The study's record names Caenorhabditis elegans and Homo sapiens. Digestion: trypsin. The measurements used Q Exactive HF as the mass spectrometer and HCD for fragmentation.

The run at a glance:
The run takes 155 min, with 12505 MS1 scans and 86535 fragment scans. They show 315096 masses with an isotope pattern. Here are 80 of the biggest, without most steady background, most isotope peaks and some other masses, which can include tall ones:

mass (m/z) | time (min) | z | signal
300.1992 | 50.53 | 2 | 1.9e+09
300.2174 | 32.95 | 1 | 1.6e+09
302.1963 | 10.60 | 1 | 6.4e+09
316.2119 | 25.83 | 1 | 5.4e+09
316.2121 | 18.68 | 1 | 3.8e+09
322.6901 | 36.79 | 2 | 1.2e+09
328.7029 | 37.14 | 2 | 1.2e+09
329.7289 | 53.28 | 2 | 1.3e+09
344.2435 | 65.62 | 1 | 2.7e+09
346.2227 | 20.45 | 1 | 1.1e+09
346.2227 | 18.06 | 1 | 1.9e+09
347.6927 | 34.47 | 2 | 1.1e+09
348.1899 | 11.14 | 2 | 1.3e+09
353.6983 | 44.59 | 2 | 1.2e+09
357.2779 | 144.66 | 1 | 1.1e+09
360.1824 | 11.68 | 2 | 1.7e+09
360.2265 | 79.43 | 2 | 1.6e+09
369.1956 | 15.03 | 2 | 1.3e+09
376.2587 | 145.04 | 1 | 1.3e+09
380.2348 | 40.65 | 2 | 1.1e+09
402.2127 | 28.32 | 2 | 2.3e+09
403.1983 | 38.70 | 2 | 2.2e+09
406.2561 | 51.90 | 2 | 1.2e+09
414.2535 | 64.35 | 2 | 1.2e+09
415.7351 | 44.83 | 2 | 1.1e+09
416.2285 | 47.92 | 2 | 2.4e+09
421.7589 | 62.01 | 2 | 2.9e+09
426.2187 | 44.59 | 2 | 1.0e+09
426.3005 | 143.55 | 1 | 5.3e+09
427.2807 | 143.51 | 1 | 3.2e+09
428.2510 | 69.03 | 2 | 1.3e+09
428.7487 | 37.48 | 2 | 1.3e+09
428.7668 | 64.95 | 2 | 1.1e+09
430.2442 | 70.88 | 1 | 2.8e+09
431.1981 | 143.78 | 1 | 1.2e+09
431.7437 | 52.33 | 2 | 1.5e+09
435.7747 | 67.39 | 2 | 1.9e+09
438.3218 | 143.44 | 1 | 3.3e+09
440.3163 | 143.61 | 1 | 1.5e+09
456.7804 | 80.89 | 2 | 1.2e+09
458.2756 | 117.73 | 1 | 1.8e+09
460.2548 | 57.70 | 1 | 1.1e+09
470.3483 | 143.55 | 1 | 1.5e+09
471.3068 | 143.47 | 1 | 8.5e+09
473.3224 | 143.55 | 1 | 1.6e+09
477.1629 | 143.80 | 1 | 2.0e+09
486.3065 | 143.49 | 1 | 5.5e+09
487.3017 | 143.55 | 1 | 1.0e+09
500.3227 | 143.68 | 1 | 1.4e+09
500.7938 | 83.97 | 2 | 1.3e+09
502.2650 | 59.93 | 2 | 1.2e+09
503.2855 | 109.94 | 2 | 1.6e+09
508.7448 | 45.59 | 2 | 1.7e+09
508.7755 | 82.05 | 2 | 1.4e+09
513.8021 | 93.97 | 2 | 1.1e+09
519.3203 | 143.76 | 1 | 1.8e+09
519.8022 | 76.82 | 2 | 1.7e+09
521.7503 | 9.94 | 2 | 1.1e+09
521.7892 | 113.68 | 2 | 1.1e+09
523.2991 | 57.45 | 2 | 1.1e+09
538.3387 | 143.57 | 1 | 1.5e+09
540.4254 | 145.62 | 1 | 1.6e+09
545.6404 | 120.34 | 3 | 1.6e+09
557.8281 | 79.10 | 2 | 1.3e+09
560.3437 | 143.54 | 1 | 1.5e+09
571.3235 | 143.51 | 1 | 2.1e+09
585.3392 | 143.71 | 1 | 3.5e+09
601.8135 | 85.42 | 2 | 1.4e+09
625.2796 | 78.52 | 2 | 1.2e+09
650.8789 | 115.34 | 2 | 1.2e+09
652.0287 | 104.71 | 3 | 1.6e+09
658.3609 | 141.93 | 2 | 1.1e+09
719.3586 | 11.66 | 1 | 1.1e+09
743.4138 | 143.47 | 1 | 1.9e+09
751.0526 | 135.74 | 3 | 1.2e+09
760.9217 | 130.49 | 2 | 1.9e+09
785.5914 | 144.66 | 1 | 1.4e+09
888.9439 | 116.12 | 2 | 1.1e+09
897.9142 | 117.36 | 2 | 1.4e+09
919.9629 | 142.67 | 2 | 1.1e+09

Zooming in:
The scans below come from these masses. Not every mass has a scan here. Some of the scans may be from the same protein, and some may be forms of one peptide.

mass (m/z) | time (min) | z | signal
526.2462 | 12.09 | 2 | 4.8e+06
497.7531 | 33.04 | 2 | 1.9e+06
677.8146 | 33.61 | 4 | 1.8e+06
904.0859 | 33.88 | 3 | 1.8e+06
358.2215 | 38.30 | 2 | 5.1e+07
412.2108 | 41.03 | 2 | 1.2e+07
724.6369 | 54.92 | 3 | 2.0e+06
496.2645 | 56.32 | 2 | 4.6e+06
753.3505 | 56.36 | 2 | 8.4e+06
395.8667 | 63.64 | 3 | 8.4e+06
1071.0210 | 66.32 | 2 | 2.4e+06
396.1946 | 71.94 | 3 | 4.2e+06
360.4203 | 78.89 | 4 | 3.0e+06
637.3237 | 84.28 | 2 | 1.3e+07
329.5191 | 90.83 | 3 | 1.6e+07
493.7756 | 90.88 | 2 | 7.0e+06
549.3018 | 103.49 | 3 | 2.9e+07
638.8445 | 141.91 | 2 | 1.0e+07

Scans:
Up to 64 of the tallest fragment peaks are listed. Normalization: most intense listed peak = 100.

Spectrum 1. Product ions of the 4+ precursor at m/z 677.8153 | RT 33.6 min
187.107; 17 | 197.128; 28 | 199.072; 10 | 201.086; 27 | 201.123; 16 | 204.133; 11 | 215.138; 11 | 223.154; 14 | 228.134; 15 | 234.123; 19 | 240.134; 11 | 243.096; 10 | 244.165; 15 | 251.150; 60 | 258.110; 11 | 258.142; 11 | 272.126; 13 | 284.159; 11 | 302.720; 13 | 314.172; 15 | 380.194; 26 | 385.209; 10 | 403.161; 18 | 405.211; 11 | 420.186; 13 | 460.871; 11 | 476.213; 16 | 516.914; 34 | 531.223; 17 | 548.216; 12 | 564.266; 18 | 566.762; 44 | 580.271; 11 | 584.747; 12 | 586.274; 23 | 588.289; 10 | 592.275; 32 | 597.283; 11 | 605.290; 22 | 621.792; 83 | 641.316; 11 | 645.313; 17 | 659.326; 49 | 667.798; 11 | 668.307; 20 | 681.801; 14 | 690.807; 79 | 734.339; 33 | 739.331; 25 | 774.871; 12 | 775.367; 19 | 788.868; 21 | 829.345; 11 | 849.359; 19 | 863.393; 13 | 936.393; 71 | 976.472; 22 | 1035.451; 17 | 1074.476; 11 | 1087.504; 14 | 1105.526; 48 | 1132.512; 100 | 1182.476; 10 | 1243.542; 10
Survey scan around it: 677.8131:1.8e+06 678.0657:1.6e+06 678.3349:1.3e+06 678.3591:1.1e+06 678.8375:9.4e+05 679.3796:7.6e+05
Peak labels:
284.16: internal PVS
405.21: y3
460.87: b13³⁺
566.76: y10²⁺
605.29: y5
681.80: b13-H2O²⁺
690.81: b13²⁺
734.34: y6
739.33: b14²⁺
788.87: b15²⁺
849.36: y7
936.39: y8
1035.45: y9
1132.51: y10
1243.54: b12
Top hit: ALTHTHDAHDSGHPVPVSDEAETER (0.90)
Source protein: EF-hand domain-containing protein (CELE_T04F3.4, Q22159)

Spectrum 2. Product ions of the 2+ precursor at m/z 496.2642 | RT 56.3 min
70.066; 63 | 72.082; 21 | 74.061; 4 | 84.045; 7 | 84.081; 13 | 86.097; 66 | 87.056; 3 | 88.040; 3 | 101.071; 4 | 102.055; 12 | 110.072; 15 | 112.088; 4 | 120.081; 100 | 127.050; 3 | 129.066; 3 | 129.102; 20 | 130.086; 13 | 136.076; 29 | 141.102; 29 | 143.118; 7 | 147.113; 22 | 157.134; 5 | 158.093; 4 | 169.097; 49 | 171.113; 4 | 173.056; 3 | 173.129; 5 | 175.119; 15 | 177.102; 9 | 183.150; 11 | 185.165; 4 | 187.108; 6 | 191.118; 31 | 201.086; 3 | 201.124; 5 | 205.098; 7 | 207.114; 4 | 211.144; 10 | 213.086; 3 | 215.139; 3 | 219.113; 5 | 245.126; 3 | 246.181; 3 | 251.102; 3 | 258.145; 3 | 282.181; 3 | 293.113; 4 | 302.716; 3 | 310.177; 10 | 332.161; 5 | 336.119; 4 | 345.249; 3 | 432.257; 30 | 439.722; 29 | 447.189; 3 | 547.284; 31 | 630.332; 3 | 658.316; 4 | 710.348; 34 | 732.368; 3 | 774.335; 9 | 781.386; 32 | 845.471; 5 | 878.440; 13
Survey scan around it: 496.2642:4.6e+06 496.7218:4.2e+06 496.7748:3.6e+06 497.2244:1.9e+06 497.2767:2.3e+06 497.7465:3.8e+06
Peak labels:
70.07: imm(P)
86.10: imm(L/I)
112.09: imm(R-NH3)
136.08: imm(Y)
141.10: internal PA-CO
143.12: internal GI-CO
158.09: y1-NH3
169.10: internal PA
171.11: internal GI
173.06: internal N[+0.9840]G
173.13: internal IS-CO
175.12: y1
183.15: a2
201.12: internal IS
211.14: b2
245.13: y2-NH3
258.15: internal GIS
282.18: b3
332.16: internal PAY
336.12: internal YN[+0.9840]G
432.26: y4
439.72: y8²⁺
447.19: internal PAYN[+0.9840]
547.28: y5
710.35: y6
781.39: y7
878.44: y8
Top hit: IPAYN[+0.9840]GISR (0.99)
Source protein: Large ribosomal subunit protein mL43 (mrpl-34, O02220)

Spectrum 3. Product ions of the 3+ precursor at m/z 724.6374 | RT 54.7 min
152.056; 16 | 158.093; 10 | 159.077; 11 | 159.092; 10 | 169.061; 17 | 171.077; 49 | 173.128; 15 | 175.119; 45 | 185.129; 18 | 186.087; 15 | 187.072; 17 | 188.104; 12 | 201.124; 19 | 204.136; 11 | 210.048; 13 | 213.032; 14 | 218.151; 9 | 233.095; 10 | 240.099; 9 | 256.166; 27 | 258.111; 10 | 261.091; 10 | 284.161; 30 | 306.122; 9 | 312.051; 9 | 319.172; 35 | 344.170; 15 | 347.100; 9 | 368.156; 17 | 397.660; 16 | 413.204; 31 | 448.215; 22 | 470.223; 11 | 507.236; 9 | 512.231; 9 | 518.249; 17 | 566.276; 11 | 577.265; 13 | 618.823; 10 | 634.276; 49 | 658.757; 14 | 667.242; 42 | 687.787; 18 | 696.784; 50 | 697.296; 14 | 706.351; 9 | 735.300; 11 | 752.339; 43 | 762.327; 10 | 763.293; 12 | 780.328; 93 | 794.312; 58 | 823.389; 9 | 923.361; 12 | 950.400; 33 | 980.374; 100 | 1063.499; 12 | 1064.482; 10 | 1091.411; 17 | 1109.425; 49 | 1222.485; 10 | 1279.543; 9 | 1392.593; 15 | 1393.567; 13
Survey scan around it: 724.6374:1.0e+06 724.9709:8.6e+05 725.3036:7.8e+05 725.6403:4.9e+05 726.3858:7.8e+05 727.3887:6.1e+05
Peak labels:
158.09: y1-NH3
159.08: a2
169.06: b2-H2O
171.08: internal P[+15.9949]G
175.12: y1
187.07: b2
284.16: internal GLP[+15.9949]
306.12: b3-H2O
319.17: y3
347.10: internal GEC[+57.0215]
397.66: y7²⁺
413.20: internal P[+15.9949]GLE
448.22: y4
470.22: internal P[+15.9949]GLEG
577.27: y5
634.28: y6
667.24: b7
687.79: y13-H2O²⁺
696.78: y13²⁺
752.34: a8
762.33: b8-H2O
763.29: b8-NH3
780.33: b8
794.31: y7
923.36: y8
950.40: b10
980.37: y9
1063.50: b11
1091.41: y10-H2O
1109.43: y10
1222.49: y11
1279.54: y12
1392.59: y13
Top hit: GEHGDNGLP[+15.9949]GLEGEC[+57.0215]GEEGSR (0.90)
Source protein: Collagen alpha-1(IV) chain (emb-9, P17139)

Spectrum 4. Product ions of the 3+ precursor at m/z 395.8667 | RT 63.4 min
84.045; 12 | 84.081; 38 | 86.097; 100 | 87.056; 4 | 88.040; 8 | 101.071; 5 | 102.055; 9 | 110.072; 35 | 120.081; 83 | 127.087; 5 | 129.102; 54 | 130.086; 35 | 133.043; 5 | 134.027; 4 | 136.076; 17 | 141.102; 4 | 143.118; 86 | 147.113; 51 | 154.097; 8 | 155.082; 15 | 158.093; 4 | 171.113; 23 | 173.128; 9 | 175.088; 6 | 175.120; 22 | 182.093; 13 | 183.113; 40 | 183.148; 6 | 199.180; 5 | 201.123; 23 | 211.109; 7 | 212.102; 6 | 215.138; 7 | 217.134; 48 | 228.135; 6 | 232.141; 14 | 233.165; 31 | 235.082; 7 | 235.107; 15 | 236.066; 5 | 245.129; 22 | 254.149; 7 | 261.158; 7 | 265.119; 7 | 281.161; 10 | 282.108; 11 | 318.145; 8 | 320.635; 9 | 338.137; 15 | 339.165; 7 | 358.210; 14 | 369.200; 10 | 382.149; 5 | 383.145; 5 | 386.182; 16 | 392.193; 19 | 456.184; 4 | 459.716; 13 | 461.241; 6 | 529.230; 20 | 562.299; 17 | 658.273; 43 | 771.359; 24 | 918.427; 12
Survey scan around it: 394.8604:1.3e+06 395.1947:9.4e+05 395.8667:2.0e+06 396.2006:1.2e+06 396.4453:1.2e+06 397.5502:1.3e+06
Peak labels:
84.05: imm(E-H2O)
86.10: imm(L/I)
102.06: imm(E)
110.07: imm(H)
120.08: imm(F)
133.04: imm(C(cam))
143.12: a2
158.09: y1-NH3
171.11: b2
175.12: y1
217.13: internal PF-CO
232.14: y2
233.17: internal FI-CO
245.13: internal PF
261.16: internal FI
265.12: y4²⁺
320.64: y5-H2O²⁺
339.17: y8³⁺
358.21: internal PFI
369.20: y3
386.18: y6²⁺
459.72: y7²⁺
529.23: y4
658.27: y5
771.36: y6
918.43: y7
Top hit: AVPFIEC[+57.0215]HGR (0.99)
Source protein: Collagen alpha-1(IV) chain (emb-9, P17139)

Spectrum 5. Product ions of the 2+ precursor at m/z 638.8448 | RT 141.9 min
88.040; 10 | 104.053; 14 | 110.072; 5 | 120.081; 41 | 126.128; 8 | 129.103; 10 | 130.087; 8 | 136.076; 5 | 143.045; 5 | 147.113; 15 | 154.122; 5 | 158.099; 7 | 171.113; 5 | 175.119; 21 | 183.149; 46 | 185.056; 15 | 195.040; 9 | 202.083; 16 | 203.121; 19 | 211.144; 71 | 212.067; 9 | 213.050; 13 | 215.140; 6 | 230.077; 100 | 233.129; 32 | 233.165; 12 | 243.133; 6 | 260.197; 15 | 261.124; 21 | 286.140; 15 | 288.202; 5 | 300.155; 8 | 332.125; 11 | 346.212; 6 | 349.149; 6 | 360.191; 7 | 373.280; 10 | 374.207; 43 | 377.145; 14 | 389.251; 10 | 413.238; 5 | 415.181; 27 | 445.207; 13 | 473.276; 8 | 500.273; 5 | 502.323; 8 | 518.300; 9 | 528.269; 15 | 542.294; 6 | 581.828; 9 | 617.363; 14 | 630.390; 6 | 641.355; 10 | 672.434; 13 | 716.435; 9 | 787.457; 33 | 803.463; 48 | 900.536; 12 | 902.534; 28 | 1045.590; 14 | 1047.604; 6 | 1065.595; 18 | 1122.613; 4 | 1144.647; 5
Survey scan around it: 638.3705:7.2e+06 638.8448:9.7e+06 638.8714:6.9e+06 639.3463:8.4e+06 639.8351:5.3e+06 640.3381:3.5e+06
Peak labels:
88.04: a1
120.08: imm(F)
129.10: y1-H2O
130.09: y1-NH3
147.11: y1
202.08: a2
212.07: b2-H2O
213.05: b2-NH3
230.08: b2
260.20: y2
286.14: internal IDG
300.16: internal GIE
349.15: a3
373.28: y3
377.15: b3
413.24: internal GIEI
415.18: internal DGIE
502.32: y4
672.43: y6
787.46: y7
900.54: y8
1047.60: y9
Top hit: DNFIDGIEILK (0.99)
Source protein: EF-hand domain-containing protein (CELE_T04F3.4, Q22159)

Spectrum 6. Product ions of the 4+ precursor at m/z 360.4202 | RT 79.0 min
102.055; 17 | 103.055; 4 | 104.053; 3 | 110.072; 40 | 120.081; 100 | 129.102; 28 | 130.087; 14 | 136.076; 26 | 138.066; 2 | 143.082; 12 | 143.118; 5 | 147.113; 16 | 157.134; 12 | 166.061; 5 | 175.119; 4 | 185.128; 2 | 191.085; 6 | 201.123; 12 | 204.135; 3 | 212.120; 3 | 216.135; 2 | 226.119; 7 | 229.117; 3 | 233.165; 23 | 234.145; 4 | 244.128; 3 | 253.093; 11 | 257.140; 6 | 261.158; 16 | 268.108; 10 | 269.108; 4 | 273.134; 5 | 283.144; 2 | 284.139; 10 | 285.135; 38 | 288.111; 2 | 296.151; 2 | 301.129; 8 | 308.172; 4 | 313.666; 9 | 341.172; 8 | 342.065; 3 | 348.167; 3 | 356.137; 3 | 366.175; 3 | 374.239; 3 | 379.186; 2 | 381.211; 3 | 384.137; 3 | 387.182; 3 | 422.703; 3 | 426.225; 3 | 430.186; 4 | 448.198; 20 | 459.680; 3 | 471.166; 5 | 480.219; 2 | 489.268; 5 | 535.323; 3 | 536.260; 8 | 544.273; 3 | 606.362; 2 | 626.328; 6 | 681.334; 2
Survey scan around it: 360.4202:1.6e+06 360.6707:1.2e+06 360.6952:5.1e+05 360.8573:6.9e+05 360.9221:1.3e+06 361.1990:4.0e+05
Peak labels:
104.05: imm(M)
110.07: imm(H)
120.08: imm(F)
129.10: y1-H2O
130.09: y1-NH3
136.08: imm(Y)
147.11: y1
201.12: internal DL-CO
229.12: internal DL
244.13: y2-NH3
253.09: internal HD
257.14: a2
261.16: y2
269.11: internal MH
273.13: internal HY-CO
285.14: b2
301.13: internal HY
313.67: y5²⁺
356.14: internal SMH
366.18: internal HDL
374.24: y3
379.19: y6²⁺
422.70: y7²⁺
430.19: b3-H2O
448.20: b3
471.17: internal SMHD
480.22: internal HDLN
489.27: y4
626.33: y5
Top hit: FHYFSMHDLNK (0.99)
Source protein: EF-hand domain-containing protein (CELE_T04F3.4, Q22159)

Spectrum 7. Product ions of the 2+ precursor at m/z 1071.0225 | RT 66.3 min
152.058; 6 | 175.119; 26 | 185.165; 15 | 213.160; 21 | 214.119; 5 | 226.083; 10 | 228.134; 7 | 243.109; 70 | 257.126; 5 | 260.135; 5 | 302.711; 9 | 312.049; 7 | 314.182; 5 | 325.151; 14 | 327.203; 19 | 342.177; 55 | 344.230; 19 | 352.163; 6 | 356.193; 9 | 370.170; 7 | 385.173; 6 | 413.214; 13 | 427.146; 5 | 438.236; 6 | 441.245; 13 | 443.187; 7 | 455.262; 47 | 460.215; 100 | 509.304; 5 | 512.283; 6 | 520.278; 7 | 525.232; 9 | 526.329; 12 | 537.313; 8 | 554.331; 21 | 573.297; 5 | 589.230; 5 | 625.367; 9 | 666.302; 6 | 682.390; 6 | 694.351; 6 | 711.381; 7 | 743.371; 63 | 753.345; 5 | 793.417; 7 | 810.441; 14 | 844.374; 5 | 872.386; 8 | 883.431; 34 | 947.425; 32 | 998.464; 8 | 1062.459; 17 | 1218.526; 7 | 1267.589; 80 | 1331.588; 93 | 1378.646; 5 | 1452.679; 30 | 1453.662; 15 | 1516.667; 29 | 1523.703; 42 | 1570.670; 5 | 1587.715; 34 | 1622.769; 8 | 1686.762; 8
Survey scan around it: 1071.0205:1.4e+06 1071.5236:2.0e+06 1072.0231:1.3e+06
Peak labels:
175.12: y1
185.17: a2
213.16: b2
214.12: internal VN
228.13: internal QV
243.11: internal NQ
257.13: internal AGQ
327.20: b3
342.18: internal VNQ
356.19: internal QVAG
370.17: internal AGQP[+15.9949]
385.17: internal P[+15.9949]GVD
413.21: internal NQVA
438.24: b4-NH3
441.25: internal VNQV
443.19: y4-NH3
455.26: b4
460.22: y4
554.33: b5
573.30: y5
589.23: internal P[+15.9949]GVDGM[+15.9949]
625.37: b6
666.30: y13²⁺
682.39: b7
743.37: y7
793.42: b8-NH3
810.44: b8
872.39: y8-H2O
883.43: y9-CH4SO
947.43: y9
1062.46: y10
1218.53: y12
1267.59: y13-CH4SO
1331.59: y13
1452.68: y15-CH4SO
1516.67: y15
1523.70: y16-CH4SO
1570.67: y16-NH3
1587.72: y16
1622.77: y17-CH4SO
1686.76: y17
Top hit: IVNQVAGQP[+15.9949]GVDGM[+15.9949]P[+15.9949]GLP[+15.9949]GDR (0.75)
Source protein: Collagen alpha-1(IV) chain (emb-9, P17139), if the peptide is right

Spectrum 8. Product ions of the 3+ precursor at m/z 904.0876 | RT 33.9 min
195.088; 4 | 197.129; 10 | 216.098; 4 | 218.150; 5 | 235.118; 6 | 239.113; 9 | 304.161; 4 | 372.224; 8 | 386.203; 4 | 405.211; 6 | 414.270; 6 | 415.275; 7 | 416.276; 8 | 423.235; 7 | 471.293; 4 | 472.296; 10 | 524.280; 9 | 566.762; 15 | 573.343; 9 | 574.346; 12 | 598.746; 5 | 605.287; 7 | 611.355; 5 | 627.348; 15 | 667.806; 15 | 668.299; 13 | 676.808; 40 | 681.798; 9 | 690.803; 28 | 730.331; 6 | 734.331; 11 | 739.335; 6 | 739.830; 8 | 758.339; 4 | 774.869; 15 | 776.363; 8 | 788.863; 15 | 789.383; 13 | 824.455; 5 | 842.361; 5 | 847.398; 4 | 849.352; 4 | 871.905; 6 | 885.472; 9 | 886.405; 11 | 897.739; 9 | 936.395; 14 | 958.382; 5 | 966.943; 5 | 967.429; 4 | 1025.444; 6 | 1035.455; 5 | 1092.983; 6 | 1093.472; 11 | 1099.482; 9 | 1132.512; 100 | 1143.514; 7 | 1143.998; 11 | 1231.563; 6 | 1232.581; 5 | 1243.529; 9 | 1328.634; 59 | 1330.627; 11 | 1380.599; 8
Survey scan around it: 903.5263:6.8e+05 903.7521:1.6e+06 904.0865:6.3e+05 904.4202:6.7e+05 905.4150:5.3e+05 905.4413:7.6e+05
Peak labels:
195.09: internal GH
197.13: internal PV
235.12: internal HP
239.11: internal TH
304.16: y2
405.21: y3
423.24: b4
524.28: b5
566.76: y10²⁺
605.29: y5
681.80: b13-H2O²⁺
690.80: b13²⁺
730.33: b14-H2O²⁺
734.33: y6
739.34: b14²⁺
739.83: b14²⁺ 13C
776.36: b7
788.86: b15²⁺
847.40: b8
849.35: y7
897.74: parent-NH3³⁺
936.40: y8
966.94: y18²⁺
1035.46: y9
1092.98: y20²⁺
1099.48: b10
1132.51: y10
1143.51: y21²⁺
1231.56: y11
1243.53: b12
1328.63: y12
1380.60: b13
Top hit: ALTHTHDAHDSGHPVPVSDEAETER selected as M+2 (0.99)
Source protein: EF-hand domain-containing protein (CELE_T04F3.4, Q22159)

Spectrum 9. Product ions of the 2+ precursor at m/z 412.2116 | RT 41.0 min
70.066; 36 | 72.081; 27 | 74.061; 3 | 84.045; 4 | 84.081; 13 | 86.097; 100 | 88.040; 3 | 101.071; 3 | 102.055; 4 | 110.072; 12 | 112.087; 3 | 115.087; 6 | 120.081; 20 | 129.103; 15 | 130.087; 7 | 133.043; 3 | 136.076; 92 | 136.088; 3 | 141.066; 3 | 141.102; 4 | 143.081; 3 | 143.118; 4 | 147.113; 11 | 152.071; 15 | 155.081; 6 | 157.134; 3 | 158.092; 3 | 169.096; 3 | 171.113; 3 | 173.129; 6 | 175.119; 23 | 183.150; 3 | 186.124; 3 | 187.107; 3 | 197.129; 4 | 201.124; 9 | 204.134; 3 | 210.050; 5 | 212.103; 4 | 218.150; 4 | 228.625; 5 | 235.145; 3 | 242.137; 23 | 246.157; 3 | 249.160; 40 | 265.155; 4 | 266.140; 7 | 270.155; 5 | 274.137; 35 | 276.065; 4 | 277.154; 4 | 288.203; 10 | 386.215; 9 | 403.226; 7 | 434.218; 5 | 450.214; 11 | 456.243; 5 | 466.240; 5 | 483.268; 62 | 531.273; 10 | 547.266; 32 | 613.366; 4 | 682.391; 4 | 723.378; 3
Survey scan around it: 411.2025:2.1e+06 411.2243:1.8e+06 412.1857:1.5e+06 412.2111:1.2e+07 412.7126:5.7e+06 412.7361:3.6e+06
Peak labels:
70.07: imm(P)
86.10: imm(L/I)
112.09: imm(R-NH3)
136.08: imm(Y)
155.08: internal PG
158.09: y1-NH3
175.12: y1
242.14: y5-CH4SO²⁺
246.16: y2
249.16: a2
274.14: y5²⁺
277.15: b2
386.22: y4-CH4SO
450.21: y4
483.27: y5-CH4SO
547.27: y5
Top hit: IYPGM[+15.9949]AR (0.90)
Source protein: Ammonium transporter AmtB-like domain-containing protein (rhr-1, Q22947)

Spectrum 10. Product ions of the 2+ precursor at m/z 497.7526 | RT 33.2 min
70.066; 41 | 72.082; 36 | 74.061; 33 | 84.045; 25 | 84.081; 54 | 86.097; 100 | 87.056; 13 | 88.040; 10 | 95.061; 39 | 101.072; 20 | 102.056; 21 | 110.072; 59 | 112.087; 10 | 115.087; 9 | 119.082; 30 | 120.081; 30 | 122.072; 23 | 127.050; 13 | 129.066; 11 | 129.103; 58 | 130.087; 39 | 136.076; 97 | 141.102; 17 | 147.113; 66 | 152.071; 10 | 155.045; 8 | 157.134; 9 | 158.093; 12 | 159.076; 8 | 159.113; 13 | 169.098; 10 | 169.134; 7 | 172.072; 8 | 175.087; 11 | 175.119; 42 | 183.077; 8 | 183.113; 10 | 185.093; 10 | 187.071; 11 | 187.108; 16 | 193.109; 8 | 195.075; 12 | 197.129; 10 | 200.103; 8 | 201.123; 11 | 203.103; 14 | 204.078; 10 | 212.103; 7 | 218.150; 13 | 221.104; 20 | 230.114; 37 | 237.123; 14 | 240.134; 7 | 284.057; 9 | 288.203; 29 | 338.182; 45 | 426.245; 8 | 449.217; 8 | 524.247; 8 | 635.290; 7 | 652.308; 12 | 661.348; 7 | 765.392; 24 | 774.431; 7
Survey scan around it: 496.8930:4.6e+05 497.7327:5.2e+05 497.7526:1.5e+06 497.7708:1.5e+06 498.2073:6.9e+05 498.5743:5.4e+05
Peak labels:
74.06: a1
84.05: imm(Q-NH3)
86.10: imm(L/I)
88.04: imm(D)
101.07: imm(Q)
112.09: imm(R-NH3)
136.08: imm(Y)
158.09: y1-NH3
175.12: y1
212.10: b2-H2O
230.11: b2
338.18: y2
524.25: y4
652.31: y5
765.39: y6
Top hit: TQIQADYR (0.98)
Source protein: Ribosomal RNA-processing protein 43 (exos-8, Q95QG7)

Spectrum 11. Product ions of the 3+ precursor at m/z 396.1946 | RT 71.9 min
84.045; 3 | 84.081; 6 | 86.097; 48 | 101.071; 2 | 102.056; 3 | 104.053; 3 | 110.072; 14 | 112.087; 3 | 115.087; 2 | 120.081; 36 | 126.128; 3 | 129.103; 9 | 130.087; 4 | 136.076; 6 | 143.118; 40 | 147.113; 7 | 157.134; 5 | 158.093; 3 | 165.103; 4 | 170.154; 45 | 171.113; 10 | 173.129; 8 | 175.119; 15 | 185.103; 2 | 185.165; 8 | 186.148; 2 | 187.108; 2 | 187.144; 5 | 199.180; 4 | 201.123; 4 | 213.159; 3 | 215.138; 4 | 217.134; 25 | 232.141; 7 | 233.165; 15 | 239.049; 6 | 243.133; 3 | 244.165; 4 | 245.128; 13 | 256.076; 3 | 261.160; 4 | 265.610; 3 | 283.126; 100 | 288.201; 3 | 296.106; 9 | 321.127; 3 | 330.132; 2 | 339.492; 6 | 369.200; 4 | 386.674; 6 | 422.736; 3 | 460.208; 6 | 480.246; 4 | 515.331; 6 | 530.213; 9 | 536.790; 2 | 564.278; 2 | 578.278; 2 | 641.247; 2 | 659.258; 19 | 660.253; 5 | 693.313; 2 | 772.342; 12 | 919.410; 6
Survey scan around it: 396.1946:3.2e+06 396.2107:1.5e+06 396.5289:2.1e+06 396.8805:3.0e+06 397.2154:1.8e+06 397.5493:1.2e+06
Peak labels: none made
Top hit: no confident match

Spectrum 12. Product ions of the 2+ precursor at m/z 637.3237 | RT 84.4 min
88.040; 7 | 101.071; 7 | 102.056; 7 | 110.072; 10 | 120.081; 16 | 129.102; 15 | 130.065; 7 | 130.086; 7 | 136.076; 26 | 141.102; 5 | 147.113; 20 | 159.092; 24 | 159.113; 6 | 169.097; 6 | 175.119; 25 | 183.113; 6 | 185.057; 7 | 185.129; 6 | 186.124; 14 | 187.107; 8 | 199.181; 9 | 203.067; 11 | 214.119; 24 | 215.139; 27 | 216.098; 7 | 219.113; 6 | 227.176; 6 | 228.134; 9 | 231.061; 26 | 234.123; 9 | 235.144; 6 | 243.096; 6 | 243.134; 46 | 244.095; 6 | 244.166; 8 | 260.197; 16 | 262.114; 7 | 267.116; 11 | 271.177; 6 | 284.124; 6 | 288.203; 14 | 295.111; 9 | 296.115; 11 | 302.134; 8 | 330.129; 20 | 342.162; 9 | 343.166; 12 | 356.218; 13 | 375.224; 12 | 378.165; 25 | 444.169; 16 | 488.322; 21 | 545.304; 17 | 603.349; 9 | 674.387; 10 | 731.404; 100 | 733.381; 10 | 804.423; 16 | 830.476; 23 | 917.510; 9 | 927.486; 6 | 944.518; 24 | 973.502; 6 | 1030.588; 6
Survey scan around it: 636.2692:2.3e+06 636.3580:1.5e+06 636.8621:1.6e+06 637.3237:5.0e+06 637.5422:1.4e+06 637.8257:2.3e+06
Peak labels:
88.04: a1
175.12: y1
203.07: a2
228.13: internal VGA
231.06: b2
244.10: internal GAD
271.18: y2-NH3
288.20: y2
302.13: a3
330.13: b3
444.17: b4
488.32: y4
603.35: y5
674.39: y6
731.40: y7
830.48: y8
927.49: y9-NH3
944.52: y9
Top hit: DDVNVGADTVLR (0.99)
Source protein: K Homology domain-containing protein (imph-1, K8FE02)

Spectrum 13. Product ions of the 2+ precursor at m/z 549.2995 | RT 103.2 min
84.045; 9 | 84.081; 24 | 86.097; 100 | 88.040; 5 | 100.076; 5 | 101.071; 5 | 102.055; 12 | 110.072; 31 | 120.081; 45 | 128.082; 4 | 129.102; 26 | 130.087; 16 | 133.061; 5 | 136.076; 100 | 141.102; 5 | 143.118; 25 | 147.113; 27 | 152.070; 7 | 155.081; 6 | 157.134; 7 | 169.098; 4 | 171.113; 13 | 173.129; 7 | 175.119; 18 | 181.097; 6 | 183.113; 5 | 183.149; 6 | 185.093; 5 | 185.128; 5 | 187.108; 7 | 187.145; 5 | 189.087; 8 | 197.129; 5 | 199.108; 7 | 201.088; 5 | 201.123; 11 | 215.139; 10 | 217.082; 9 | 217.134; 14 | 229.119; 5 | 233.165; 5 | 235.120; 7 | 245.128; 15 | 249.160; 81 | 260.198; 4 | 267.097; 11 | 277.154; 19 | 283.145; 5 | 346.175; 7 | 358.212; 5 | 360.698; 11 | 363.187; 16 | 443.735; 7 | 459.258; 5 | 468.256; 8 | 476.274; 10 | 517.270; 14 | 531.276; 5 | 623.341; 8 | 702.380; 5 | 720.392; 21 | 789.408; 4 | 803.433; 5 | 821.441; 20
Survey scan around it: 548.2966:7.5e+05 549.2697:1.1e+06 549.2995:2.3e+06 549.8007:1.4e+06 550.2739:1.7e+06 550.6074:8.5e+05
Peak labels:
84.05: imm(E-H2O)
84.08: imm(K-NH3)
86.10: imm(L/I)
102.06: imm(E)
120.08: imm(F)
129.10: y1-H2O
130.09: y1-NH3
136.08: imm(Y)
147.11: y1
171.11: internal TP-CO
173.13: internal LS-CO
181.10: internal TP-H2O
183.11: internal LS-H2O
187.15: internal IT-CO
189.09: internal SE-CO
197.13: internal IT-H2O
199.11: internal TP
201.12: internal LS
215.14: internal IT
217.08: internal SE
217.13: internal PF-CO
245.13: internal PF
249.16: a2
277.15: b2
346.18: internal TPF
358.21: internal PFL
360.70: y6²⁺
363.19: y3
459.26: internal ITPF
476.27: y4
623.34: y5
702.38: y6-H2O
720.39: y6
803.43: y7-H2O
821.44: y7
Top hit: YITPFLSEK (0.99)
Source protein: Ammonium transporter AmtB-like domain-containing protein (rhr-1, Q22947)

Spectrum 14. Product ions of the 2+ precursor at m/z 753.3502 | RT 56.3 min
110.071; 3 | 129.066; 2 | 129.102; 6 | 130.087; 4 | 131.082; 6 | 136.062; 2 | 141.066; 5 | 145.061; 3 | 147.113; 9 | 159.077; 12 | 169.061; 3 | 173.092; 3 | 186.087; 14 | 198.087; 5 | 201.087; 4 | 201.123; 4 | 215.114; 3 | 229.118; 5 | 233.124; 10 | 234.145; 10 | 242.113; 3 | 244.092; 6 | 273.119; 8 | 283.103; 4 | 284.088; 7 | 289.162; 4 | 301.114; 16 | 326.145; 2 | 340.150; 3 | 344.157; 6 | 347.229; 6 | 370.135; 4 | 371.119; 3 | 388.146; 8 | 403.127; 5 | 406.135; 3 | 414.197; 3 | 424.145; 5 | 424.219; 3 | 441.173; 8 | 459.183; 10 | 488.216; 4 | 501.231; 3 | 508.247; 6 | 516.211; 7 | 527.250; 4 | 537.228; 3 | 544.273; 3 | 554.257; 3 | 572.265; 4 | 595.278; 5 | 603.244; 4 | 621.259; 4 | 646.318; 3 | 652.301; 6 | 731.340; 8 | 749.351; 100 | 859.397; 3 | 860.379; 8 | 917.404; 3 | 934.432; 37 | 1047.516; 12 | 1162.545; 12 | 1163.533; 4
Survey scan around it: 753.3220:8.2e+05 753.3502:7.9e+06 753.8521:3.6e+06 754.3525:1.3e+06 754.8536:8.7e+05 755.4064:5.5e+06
Peak labels: none made
Top hit: unassigned

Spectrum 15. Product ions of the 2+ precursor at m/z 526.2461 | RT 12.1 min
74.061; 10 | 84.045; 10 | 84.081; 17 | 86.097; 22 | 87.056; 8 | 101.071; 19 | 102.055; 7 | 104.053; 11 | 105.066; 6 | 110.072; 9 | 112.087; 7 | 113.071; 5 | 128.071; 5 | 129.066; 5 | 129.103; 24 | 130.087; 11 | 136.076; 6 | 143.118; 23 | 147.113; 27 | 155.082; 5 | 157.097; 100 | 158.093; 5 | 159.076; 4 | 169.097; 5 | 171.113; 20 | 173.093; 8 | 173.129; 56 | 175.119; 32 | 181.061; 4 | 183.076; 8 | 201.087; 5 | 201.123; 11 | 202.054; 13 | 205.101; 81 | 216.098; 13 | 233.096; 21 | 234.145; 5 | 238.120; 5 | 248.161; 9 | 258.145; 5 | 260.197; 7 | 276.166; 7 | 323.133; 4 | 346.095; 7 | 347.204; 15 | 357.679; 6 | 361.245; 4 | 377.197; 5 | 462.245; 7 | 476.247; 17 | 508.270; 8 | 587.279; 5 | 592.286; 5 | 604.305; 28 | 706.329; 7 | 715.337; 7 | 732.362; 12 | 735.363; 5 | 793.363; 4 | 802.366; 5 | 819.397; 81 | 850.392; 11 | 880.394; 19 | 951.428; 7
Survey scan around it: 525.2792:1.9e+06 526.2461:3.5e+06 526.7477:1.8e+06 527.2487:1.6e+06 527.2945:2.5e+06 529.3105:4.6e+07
Peak labels:
74.06: a1
84.05: imm(E-H2O)
101.07: imm(Q)
102.06: imm(E)
104.05: imm(M)
112.09: imm(R-NH3)
158.09: y1-NH3
175.12: y1
205.10: a2
233.10: b2
276.17: y2
347.20: y3
357.68: y6-H2O²⁺
476.25: y4
587.28: y5-NH3
604.31: y5
715.34: y6-NH3
732.36: y6
802.37: y7-NH3
819.40: y7
Top hit: TMSQQEATR (0.99)
Source protein: Enoyl-CoA hydratase, mitochondrial (ech-5, O45106)

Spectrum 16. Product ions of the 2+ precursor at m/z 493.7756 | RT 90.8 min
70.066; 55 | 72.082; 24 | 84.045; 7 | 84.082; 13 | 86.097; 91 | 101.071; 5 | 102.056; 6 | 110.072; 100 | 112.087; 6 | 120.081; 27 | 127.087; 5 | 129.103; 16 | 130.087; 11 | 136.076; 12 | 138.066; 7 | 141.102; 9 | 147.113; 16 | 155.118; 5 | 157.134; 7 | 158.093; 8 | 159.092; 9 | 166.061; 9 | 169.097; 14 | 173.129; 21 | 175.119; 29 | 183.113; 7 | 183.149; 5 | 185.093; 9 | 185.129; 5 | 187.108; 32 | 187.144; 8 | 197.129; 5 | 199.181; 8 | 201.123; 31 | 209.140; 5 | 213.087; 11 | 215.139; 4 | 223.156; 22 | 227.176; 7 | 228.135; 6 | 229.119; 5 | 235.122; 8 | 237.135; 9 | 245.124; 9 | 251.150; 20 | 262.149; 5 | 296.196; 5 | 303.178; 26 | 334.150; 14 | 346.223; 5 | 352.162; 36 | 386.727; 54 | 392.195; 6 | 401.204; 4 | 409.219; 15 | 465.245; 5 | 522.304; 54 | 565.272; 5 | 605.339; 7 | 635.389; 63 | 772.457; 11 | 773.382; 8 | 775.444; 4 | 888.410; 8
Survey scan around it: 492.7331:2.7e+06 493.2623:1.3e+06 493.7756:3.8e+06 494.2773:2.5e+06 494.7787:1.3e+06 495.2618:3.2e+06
Peak labels:
72.08: imm(V)
86.10: imm(L/I)
110.07: imm(H)
112.09: imm(R-NH3)
120.08: imm(F)
158.09: y1-NH3
175.12: y1
187.11: a2
199.18: internal LL-CO
209.14: internal VH-CO
223.16: internal HL-CO
227.18: internal LL
237.14: internal VH
245.12: y2-NH3
251.15: internal HL
262.15: y2
334.15: b3-H2O
352.16: b3
386.73: y6²⁺
392.20: y3-NH3
409.22: y3
465.25: b4
522.30: y4
635.39: y5
Top hit: DVHLLFSR (0.99)
Source protein: Large ribosomal subunit protein mL43 (mrpl-34, O02220)

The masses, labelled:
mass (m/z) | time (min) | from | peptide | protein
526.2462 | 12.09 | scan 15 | TMSQQEATR | ech-5
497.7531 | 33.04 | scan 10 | TQIQADYR | exos-8
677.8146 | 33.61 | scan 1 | ALTHTHDAHDSGHPVPVSDEAETER | EF-hand domain-containing protein (Q22159)
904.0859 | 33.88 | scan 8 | ALTHTHDAHDSGHPVPVSDEAETER selected as M+2 | EF-hand domain-containing protein (Q22159)
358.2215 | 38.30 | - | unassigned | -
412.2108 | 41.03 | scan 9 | IYPGM[+15.9949]AR | rhr-1
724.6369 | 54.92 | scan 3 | GEHGDNGLP[+15.9949]GLEGEC[+57.0215]GEEGSR | emb-9
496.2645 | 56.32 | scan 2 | IPAYN[+0.9840]GISR | mrpl-34
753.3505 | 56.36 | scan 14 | unassigned | -
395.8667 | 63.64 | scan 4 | AVPFIEC[+57.0215]HGR | emb-9
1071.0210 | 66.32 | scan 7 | IVNQVAGQP[+15.9949]GVDGM[+15.9949]P[+15.9949]GLP[+15.9949]GDR (uncertain) | emb-9, if the peptide is right
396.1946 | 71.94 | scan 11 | unassigned | -
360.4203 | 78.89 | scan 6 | FHYFSMHDLNK | EF-hand domain-containing protein (Q22159)
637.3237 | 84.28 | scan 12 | DDVNVGADTVLR | imph-1
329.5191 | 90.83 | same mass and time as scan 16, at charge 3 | DVHLLFSR | mrpl-34
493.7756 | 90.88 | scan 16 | DVHLLFSR | mrpl-34
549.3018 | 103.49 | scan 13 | YITPFLSEK | rhr-1
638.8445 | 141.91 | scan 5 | DNFIDGIEILK | EF-hand domain-containing protein (Q22159)

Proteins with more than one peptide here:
- Scans 1, 5, 6 and 8: 3 peptides of EF-hand domain-containing protein (CELE_T04F3.4, Q22159). These scans cover residues 55-101 of its 127 residues.
- Scans 2 and 16: 2 peptides of Large ribosomal subunit protein mL43 (mrpl-34, O02220). These scans cover residues 32-40 and 119-126 of its 189 residues.
- Scans 3 and 4: 2 peptides of Collagen alpha-1(IV) chain (emb-9, P17139). These scans cover residues 964-984 and 1700-1709 of its 1759 residues. Scan 7 may belong here too.
- Scans 9 and 13: 2 peptides of Ammonium transporter AmtB-like domain-containing protein (rhr-1, Q22947). These scans cover residues 315-323 and 366-372 of its 463 residues.